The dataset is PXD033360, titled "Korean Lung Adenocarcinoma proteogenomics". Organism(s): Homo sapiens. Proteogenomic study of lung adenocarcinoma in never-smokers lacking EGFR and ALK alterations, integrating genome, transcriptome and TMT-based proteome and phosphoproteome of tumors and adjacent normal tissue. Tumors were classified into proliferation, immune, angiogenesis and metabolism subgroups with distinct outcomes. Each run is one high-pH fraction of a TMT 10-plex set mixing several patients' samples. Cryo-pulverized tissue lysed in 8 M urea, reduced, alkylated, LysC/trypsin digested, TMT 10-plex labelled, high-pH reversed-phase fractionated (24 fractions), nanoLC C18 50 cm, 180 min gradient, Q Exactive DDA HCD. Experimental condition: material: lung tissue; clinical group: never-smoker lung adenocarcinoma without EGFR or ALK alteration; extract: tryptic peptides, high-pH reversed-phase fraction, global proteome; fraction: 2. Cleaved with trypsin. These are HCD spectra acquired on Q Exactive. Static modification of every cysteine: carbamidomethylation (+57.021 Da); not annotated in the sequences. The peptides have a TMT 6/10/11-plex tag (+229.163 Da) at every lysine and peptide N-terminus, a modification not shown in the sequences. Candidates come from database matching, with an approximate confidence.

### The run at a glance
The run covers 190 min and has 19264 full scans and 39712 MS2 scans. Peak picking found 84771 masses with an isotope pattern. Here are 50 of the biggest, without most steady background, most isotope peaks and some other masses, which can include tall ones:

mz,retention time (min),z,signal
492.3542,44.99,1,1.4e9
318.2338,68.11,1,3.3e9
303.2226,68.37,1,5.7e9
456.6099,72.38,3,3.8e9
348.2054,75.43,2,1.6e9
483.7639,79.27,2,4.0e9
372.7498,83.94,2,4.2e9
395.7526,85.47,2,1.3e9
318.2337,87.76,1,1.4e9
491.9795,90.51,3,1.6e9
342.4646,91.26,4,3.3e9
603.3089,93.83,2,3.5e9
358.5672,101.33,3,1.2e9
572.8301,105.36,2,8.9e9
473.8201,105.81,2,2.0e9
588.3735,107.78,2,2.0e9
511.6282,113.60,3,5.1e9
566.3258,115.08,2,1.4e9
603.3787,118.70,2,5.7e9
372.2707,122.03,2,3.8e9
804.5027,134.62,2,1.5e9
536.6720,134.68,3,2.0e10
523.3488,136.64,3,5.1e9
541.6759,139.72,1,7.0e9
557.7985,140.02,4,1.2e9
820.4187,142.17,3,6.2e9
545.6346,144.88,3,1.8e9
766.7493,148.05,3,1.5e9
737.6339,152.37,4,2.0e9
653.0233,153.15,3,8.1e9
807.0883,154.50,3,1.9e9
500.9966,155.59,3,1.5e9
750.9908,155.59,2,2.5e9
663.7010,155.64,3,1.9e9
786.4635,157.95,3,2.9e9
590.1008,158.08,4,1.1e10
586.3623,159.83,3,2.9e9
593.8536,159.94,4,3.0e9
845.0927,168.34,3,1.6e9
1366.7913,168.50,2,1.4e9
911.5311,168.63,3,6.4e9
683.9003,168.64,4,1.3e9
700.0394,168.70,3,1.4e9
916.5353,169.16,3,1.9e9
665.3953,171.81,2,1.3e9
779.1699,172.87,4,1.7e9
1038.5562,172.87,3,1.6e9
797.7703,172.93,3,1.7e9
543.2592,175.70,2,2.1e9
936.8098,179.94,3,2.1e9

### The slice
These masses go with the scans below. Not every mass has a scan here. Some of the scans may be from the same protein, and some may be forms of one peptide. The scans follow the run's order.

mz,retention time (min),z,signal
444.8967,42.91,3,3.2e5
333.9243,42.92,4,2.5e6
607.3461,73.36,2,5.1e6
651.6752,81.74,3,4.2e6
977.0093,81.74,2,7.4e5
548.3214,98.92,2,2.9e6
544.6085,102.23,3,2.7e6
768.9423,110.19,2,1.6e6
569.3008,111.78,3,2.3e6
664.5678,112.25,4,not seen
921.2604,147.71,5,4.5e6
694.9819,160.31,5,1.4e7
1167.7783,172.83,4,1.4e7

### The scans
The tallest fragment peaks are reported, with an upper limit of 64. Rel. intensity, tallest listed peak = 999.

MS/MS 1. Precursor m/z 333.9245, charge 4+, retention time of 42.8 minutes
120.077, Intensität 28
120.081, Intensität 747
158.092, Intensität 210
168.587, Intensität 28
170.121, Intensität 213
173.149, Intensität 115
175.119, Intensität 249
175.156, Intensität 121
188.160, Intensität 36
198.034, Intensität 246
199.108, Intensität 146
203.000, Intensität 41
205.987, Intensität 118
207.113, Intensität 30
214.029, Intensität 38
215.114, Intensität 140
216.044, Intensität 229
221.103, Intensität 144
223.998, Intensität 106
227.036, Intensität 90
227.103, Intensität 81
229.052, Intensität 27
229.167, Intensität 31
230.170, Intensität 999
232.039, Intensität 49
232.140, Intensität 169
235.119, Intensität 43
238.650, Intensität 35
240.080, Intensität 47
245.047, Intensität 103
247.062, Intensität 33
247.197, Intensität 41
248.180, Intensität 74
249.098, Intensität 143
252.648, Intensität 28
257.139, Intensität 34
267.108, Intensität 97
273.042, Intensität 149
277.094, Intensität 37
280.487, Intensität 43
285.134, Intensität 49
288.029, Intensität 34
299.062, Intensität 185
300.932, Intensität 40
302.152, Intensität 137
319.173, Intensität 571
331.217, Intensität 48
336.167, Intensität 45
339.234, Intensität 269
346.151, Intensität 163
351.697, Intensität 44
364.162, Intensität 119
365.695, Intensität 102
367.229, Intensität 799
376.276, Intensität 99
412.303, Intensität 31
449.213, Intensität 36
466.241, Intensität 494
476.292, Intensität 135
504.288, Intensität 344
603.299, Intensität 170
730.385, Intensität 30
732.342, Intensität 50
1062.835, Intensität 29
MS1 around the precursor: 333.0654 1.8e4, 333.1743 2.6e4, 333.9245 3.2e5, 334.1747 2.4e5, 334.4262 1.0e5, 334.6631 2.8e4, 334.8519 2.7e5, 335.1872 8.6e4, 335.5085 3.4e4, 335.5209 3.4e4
Peptide: HHPEHFSGR (confident)
What each peak is:
- imm. F, 120.081
- y1-NH3, 158.092
- y1, 175.119
- internal PE-CO, 199.108
- y2-NH3, 215.114
- internal PE, 227.103
- cleaved tag, 230.170
- y2, 232.140
- internal HP, 235.119
- internal EH-H2O, 249.098
- b2++, 252.648
- internal HF-CO, 257.139
- internal EH, 267.108
- internal HF, 285.134
- y5++, 302.152
- y3, 319.173
- a1, 339.234
- internal HPE-H2O, 346.151
- internal HPE, 364.162
- b4++, 365.695
- b1, 367.229
- y4-NH3, 449.213
- y4, 466.241
- a2, 476.292
- b2, 504.288
- y5, 603.299
- b4, 730.385
- y6, 732.342

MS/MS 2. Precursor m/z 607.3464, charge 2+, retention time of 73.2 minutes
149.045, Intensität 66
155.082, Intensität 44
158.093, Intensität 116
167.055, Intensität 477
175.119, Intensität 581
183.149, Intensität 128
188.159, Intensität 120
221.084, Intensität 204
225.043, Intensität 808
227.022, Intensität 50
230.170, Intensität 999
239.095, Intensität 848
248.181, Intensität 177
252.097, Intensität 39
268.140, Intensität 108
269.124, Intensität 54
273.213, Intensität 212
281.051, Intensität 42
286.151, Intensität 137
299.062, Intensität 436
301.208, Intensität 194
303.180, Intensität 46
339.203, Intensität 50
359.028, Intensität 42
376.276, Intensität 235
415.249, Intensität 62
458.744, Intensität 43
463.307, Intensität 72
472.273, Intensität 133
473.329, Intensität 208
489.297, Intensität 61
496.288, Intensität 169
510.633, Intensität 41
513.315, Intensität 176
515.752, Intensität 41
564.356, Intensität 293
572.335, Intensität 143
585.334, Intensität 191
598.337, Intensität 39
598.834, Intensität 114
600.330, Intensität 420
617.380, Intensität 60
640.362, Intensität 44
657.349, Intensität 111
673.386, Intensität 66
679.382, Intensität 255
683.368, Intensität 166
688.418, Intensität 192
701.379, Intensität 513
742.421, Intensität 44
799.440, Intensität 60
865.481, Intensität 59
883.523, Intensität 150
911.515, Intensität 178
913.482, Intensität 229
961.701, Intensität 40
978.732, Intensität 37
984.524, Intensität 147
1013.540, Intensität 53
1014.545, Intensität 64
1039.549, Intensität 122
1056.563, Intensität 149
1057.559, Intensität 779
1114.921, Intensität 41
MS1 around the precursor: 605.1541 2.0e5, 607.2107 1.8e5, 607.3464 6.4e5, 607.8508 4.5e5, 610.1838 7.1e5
Peptide: ANGQTPIQR (confident)
What each peak is:
- y1-NH3, 158.093
- y1, 175.119
- cleaved tag, 230.170
- a1, 273.213
- y2-NH3, 286.151
- b1, 301.208
- y2, 303.180
- internal PIQ, 339.203
- b2, 415.249
- b3, 472.273
- y4-NH3, 496.288
- y4, 513.315
- a4, 572.335
- parent-H2O++, 598.337
- parent-NH3++, 598.834
- b4, 600.330
- a5, 673.386
- b5-H2O, 683.368
- b5, 701.379
- y6, 742.421
- y7, 799.440
- a7, 883.523
- b7, 911.515
- y8, 913.482

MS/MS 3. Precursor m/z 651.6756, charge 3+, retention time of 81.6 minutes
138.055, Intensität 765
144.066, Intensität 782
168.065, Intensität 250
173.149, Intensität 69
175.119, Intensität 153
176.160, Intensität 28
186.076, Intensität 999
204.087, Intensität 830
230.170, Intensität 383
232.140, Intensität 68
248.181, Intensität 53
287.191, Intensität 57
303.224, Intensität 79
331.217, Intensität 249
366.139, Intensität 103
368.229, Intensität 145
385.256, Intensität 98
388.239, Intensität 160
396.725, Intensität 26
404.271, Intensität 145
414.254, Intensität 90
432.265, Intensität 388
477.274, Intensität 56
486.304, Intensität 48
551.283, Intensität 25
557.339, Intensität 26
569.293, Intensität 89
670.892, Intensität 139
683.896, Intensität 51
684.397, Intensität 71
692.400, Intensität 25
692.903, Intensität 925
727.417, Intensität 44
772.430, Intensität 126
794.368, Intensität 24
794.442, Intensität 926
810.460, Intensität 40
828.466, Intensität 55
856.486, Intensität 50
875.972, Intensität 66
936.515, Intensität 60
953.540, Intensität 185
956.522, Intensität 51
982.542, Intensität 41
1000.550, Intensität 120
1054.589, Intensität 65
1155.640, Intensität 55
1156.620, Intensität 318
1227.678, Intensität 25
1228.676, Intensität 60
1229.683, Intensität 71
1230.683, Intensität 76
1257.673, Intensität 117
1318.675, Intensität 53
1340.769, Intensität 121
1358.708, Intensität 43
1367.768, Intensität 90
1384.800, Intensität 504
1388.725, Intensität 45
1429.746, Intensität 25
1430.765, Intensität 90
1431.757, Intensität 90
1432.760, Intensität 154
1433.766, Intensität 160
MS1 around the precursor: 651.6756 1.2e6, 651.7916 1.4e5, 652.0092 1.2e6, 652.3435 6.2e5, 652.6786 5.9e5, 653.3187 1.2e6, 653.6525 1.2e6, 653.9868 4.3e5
Peptide: TTPPTTATPIR with O-linked sugar of composition HexNAc2Hex1 (+568.212 Da) (unlocalised) (probable)
What each peak is:
- HexNAc fragment oxonium, 138.055
- HexNAc fragment oxonium, 144.066
- HexNAc-2H2O oxonium, 168.065
- y1, 175.119
- HexNAc-H2O oxonium, 186.076
- HexNAc oxonium, 204.087
- cleaved tag, 230.170
- a1, 303.224
- b1, 331.217
- HexHexNAc oxonium, 366.139
- y3-NH3, 368.229
- y3, 385.256
- a2, 404.271
- b2-H2O, 414.254
- b2, 432.265
- y9++, 477.274
- y4, 486.304
- y5, 557.339
- internal PPTTAT, 569.293
- Y0++, 692.903
- b5, 727.417
- Y1++, 794.442
- b6-H2O, 810.460
- b6, 828.466
- y8, 856.486
- y9-NH3, 936.515
- y9, 953.540
- b8-H2O, 982.542
- b8, 1000.550
- y10, 1054.589
- Y0, 1384.800

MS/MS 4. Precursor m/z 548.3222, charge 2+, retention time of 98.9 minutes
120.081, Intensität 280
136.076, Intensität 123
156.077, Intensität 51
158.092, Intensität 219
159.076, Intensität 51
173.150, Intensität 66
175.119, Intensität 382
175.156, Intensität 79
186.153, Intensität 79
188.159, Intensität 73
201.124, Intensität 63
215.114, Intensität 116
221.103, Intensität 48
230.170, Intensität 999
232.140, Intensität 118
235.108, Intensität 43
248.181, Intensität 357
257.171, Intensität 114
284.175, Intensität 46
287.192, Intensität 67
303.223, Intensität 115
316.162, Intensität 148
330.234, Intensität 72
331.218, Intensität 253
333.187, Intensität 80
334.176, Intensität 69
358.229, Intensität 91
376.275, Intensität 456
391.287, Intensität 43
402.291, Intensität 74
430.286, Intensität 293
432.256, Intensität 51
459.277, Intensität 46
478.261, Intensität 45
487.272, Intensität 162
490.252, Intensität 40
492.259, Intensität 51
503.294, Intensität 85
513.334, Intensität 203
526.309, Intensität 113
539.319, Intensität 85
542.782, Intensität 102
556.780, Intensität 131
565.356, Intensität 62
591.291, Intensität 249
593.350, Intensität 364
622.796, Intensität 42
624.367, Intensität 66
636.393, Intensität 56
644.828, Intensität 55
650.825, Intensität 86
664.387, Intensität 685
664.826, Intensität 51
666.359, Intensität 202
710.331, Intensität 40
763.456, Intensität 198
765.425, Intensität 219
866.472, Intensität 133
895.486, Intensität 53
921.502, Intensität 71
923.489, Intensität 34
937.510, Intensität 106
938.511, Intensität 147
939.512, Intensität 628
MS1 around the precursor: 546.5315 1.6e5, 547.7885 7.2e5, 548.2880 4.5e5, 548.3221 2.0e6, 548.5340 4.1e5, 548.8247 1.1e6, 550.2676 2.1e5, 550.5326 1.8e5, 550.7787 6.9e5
Peptide: TVYAVTGR (confident)
What each peak is:
- imm. Y, 136.076
- y1-NH3, 158.092
- y1, 175.119
- y2-NH3, 215.114
- cleaved tag, 230.170
- y2, 232.140
- a1, 303.223
- y3-NH3, 316.162
- b1, 331.218
- y3, 333.187
- internal VYA, 334.176
- a2, 402.291
- b2, 430.286
- y4, 432.256
- y5, 503.294
- parent-H2O++, 539.319
- a3, 565.356
- b3, 593.350
- a4, 636.393
- b4, 664.387
- y6, 666.359
- b5, 763.456
- y7, 765.425

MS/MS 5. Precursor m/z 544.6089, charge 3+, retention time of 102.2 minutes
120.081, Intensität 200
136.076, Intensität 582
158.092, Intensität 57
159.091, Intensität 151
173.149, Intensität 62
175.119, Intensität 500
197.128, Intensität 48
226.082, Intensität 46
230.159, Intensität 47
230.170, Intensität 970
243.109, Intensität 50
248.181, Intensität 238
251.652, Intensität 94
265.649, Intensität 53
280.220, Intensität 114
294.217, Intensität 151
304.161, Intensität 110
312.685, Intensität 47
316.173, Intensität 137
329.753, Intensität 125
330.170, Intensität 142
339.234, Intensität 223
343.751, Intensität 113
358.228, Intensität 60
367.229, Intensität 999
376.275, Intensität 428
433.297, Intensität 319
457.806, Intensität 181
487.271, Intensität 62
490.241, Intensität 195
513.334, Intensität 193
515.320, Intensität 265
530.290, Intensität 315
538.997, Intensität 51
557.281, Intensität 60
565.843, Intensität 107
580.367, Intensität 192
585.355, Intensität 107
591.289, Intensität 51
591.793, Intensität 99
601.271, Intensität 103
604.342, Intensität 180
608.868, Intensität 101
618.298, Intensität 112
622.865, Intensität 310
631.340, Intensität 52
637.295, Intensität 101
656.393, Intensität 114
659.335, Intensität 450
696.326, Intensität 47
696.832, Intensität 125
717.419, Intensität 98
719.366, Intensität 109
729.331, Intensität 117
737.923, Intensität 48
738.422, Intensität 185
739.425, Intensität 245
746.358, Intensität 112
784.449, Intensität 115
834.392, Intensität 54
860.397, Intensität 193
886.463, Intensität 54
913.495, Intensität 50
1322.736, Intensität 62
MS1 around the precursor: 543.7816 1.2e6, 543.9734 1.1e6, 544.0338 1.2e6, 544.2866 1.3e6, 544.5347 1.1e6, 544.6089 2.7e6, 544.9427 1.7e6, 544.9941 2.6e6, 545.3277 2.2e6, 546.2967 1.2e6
Peptide: HYQ[Deamidated]INQQWER (confident)
What each peak is:
- imm. Y, 136.076
- y1-NH3, 158.092
- imm. W, 159.091
- y1, 175.119
- cleaved tag, 230.170
- internal NQ, 243.109
- b2++, 265.649
- y2, 304.161
- b3++, 330.170
- a1, 339.234
- b1, 367.229
- y3, 490.241
- b2, 530.290
- y4-NH3, 601.271
- y4, 618.298
- a3, 631.340
- b3, 659.335
- y5-NH3, 729.331
- y5, 746.358
- y6, 860.397
- b5, 886.463

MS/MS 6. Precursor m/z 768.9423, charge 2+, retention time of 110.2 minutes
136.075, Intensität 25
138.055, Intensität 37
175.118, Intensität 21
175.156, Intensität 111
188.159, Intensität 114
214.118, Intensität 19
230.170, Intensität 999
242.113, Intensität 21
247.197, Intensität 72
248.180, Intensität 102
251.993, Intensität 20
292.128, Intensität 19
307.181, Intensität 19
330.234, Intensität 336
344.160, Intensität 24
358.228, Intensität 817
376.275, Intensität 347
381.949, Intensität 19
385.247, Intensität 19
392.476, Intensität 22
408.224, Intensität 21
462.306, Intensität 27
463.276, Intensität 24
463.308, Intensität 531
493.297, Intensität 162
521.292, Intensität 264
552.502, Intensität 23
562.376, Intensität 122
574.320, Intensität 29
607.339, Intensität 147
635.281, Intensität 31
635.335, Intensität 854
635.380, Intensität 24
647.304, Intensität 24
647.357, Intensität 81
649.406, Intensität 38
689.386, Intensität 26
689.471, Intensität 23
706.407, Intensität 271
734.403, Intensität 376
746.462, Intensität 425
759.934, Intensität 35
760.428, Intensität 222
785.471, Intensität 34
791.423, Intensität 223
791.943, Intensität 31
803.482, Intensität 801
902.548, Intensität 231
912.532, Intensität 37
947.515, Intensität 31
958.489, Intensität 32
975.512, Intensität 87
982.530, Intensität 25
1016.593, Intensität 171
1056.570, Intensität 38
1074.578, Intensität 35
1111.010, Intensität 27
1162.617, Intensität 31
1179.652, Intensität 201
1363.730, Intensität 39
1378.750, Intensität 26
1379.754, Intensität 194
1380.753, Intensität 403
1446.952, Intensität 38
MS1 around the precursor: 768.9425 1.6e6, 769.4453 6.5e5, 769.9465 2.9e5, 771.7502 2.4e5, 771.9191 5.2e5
Peptide: QYNVGPSVSK (confident)
What each peak is:
- imm. Y, 136.075
- internal NV, 214.118
- cleaved tag, 230.170
- internal GPS, 242.113
- a1, 330.234
- b1, 358.228
- y1, 376.275
- y2, 463.308
- a2, 493.297
- b2, 521.292
- y3, 562.376
- a3, 607.339
- b3, 635.335
- y4, 649.406
- a4, 706.407
- b4, 734.403
- y5, 746.462
- parent-H2O++, 759.934
- parent-NH3++, 760.428
- y6-H2O, 785.471
- b5, 791.423
- y6, 803.482
- y7, 902.548
- a7, 947.515
- b7-NH3, 958.489
- b7, 975.512
- y8, 1016.593
- b8-H2O, 1056.570
- b8, 1074.578
- y9, 1179.652

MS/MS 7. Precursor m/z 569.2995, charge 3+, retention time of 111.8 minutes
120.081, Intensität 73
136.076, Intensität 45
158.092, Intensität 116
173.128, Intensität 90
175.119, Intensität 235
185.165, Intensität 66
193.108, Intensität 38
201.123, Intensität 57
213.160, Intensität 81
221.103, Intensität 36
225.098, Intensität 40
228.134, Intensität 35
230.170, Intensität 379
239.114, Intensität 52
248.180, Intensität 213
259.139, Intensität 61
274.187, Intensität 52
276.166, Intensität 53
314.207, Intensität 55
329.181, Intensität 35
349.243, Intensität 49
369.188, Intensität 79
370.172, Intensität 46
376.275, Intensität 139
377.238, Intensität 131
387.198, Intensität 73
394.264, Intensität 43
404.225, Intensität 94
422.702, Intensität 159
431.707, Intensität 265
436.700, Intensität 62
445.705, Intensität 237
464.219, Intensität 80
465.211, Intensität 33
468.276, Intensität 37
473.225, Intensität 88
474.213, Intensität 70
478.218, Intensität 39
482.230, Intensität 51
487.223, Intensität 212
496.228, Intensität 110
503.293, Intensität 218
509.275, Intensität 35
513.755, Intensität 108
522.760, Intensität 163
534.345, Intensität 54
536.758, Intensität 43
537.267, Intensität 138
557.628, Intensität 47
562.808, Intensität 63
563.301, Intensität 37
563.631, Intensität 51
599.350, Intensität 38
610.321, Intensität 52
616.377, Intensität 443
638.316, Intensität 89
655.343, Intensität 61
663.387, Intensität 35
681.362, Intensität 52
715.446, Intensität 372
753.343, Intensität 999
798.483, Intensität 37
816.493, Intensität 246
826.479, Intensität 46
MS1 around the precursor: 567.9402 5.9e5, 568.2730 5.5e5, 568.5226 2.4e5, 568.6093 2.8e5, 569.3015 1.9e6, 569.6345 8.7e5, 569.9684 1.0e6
Peptide: FCTDHTVLVQTR (confident)
What each peak is:
- imm. F, 120.081
- y1-NH3, 158.092
- internal TV-CO, 173.128
- y1, 175.119
- internal VL-CO, 185.165
- internal TV, 201.123
- internal VL, 213.160
- internal HT-H2O, 221.103
- internal VQ, 228.134
- cleaved tag, 230.170
- internal HT, 239.114
- y2-NH3, 259.139
- y2, 276.166
- internal TVL, 314.207
- internal VQT, 329.181
- a1, 349.243
- b1, 377.238
- y3-NH3, 387.198
- y3, 404.225
- b5-H2O++, 436.700
- b5++, 445.705
- y8-H2O++, 468.276
- b6-H2O++, 487.223
- b6++, 496.228
- y4, 503.293
- a2, 509.275
- b7-H2O++, 536.758
- b2, 537.267
- parent-H2O+++, 563.301
- parent-NH3+++, 563.631
- y5-NH3, 599.350
- a3, 610.321
- y5, 616.377
- b3, 638.316
- y6, 715.446
- b4, 753.343
- y7-H2O, 798.483
- y7, 816.493

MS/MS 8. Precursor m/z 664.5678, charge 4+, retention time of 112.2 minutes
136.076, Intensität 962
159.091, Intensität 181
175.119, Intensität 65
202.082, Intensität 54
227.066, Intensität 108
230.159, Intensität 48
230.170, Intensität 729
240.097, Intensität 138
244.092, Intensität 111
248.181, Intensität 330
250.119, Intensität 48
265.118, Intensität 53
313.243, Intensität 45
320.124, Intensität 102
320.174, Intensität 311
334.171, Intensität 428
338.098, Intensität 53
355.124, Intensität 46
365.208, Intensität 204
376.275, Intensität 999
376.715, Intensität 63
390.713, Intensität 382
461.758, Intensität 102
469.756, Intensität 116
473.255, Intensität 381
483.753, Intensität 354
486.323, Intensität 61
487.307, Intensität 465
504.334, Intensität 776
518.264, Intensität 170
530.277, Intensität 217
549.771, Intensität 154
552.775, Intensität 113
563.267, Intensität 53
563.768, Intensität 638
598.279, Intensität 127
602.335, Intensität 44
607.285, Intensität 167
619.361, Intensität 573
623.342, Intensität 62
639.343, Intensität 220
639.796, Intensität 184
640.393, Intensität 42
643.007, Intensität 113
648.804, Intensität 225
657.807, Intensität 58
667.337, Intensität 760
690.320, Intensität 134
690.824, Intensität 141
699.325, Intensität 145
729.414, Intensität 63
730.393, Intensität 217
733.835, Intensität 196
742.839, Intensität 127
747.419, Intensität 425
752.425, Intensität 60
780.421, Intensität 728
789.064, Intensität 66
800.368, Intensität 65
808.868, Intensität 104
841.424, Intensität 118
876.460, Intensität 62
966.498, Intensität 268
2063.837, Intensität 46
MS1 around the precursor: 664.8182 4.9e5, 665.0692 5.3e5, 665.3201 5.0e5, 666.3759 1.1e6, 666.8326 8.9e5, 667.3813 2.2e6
Peptide: QDGHLWCSTTSNYEQDQK (confident)
What each peak is:
- imm. Y, 136.076
- imm. W, 159.091
- internal SN, 202.082
- cleaved tag, 230.170
- internal QD, 244.092
- b4++, 334.171
- y4-H2O++, 365.208
- y1, 376.275
- b5++, 390.713
- b2, 473.255
- b6++, 483.753
- y2-H2O, 486.323
- y2-NH3, 487.307
- y2, 504.334
- b3, 530.277
- b7++, 563.768
- b8-H2O++, 598.279
- y3-NH3, 602.335
- b8++, 607.285
- y3, 619.361
- a4, 639.343
- b9-H2O++, 648.804
- b9++, 657.807
- b4, 667.337
- b10-H2O++, 699.325
- y4-H2O, 729.414
- y4-NH3, 730.393
- b11-H2O++, 742.839
- y4, 747.419
- a5, 752.425
- b5, 780.421
- b12++, 808.868
- y5, 876.460
- b6, 966.498

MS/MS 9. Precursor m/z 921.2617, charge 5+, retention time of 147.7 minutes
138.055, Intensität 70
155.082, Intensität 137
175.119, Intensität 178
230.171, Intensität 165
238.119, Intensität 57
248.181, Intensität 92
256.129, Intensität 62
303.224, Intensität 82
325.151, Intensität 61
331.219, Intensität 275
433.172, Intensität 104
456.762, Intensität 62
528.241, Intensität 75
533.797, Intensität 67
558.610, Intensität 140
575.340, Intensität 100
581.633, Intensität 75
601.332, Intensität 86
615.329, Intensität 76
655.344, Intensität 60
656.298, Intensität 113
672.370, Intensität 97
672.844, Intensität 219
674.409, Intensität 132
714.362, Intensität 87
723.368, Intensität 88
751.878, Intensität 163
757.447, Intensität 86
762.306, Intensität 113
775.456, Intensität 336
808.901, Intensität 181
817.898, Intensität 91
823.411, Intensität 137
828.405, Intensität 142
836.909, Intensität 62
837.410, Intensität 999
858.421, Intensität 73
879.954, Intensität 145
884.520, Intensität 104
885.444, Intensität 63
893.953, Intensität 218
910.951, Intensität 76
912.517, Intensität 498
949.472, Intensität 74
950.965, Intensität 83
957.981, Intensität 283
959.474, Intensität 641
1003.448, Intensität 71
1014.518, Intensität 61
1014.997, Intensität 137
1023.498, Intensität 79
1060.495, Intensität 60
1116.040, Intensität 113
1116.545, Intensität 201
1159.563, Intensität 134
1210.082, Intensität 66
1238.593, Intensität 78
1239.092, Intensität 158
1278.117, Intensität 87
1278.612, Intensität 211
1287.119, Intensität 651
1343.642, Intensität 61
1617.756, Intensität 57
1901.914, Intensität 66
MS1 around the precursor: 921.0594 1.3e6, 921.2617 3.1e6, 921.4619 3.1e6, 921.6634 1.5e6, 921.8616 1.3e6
Peptide: TPFVTHPGYDTGNGIQLPGTSGQQPSVGQQMIFEEHGFRR via the M+2 peak (confident)
What each peak is:
- internal PG, 155.082
- y1, 175.119
- cleaved tag, 230.171
- internal PGT-H2O, 238.119
- internal PGT, 256.129
- a1, 303.224
- b1, 331.219
- internal PGYD, 433.172
- b6++, 456.762
- internal PGTSGQ, 528.241
- b8++, 533.797
- b3, 575.340
- b9++, 615.329
- y5-NH3, 655.344
- y5, 672.370
- b10++, 672.844
- b4, 674.409
- b11-H2O++, 714.362
- b11++, 723.368
- b12++, 751.878
- b5-H2O, 757.447
- b5, 775.456
- b13++, 808.901
- y13++, 817.898
- b14-H2O++, 828.405
- b14++, 837.410
- y23+++, 858.421
- a6, 884.520
- b15-NH3++, 885.444
- b15++, 893.953
- y15++, 910.951
- b6, 912.517
- b16-NH3++, 949.472
- y16-NH3++, 950.965
- b16++, 957.981
- y16++, 959.474
- b17++, 1014.518
- y17-NH3++, 1014.997
- y17++, 1023.498
- y8-NH3, 1060.495
- y19++, 1116.040
- y19++ 13C, 1116.545
- y20++, 1159.563
- y21++, 1210.082
- y22++, 1238.593
- y22++ 13C, 1239.092
- y23-NH3++, 1278.612
- y23++, 1287.119
- y13-NH3, 1617.756

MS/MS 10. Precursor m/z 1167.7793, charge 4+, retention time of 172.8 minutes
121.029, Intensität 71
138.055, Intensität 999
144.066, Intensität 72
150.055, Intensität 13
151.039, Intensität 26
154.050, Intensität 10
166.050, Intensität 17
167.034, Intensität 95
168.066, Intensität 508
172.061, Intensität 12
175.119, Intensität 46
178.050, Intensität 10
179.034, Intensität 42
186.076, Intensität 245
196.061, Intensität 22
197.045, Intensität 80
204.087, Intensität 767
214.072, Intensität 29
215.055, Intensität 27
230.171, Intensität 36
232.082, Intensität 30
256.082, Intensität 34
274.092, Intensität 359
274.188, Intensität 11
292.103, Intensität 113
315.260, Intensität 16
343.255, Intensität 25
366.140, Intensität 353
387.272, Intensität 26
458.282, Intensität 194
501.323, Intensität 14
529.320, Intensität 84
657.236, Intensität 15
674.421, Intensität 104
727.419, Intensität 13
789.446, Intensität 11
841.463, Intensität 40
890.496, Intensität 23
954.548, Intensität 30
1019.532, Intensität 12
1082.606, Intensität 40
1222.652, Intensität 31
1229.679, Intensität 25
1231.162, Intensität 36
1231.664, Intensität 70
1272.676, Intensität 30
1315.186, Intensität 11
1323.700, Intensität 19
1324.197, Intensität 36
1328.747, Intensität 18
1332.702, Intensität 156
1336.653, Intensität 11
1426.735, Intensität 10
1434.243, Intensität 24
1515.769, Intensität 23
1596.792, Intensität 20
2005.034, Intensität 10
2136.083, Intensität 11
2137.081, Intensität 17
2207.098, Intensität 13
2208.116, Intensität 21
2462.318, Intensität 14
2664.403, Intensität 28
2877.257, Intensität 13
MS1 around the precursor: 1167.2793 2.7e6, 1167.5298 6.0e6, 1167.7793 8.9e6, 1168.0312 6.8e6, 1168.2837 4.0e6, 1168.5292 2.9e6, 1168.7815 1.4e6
Peptide: LDAPTNLQFVN[Glycan:HexNAc4Hex5NeuAc2]ETDSTVLVR via the M+2 peak (probable)
What each peak is:
- HexNAc fragment oxonium, 138.055
- HexNAc fragment oxonium, 144.066
- HexNAc-2H2O oxonium, 168.066
- y1, 175.119
- HexNAc-H2O oxonium, 186.076
- HexNAc oxonium, 204.087
- cleaved tag, 230.171
- NeuAc-H2O oxonium, 274.092
- y2, 274.188
- NeuAc oxonium, 292.103
- a1, 315.260
- b1, 343.255
- HexHexNAc oxonium, 366.140
- y3, 387.272
- b2, 458.282
- a3, 501.323
- b3, 529.320
- HexHexNAcNeuAc oxonium, 657.236
- y6, 674.421
- b5, 727.419
- y7, 789.446
- b6, 841.463
- y8, 890.496
- b7, 954.548
- y9, 1019.532
- b8, 1082.606
- b9, 1229.679
- Y0++, 1231.162
- Y0++ 13C, 1231.664
- b10, 1328.747
- Y1++, 1332.702
- Y2++, 1434.243
- Y1, 2664.403

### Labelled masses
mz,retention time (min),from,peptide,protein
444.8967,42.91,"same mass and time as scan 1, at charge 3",HHPEHFSGR,FN1
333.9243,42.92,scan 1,HHPEHFSGR,FN1
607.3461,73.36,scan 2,ANGQTPIQR,FN1
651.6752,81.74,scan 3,"TTPPTTATPIR and O-linked sugar of composition HexNAc2Hex1 (+568.212 Da), position not fixed by the fragments",FN1
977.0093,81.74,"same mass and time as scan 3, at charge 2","TTPPTTATPIR and O-linked sugar of composition HexNAc2Hex1 (+568.212 Da), position not fixed by the fragments",FN1
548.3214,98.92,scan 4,TVYAVTGR,FN1
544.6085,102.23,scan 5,HYQ[Deamidated]INQQWER,FN1
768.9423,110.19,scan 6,QYNVGPSVSK,FN1
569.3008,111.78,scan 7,FCTDHTVLVQTR,FN1
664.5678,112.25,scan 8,QDGHLWCSTTSNYEQDQK,FN1
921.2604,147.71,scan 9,TPFVTHPGYDTGNGIQLPGTSGQQPSVGQQMIFEEHGFRR via the M+2 peak,FN1
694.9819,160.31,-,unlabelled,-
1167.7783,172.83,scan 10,LDAPTNLQFVN[Glycan:HexNAc4Hex5NeuAc2]ETDSTVLVR via the M+2 peak,FN1

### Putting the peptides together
- Scans 1, 2, 3, 4, 5, 6, 7, 8, 9 and 10: 10 peptides of Fibronectin (FN1, P02751). These scans cover residues 58-67, 380-397, 400-411, 997-1016, 1041-1050, 1483-1491, 1608-1615, 1942-1950 and 2111-2161 of its 2477 residues.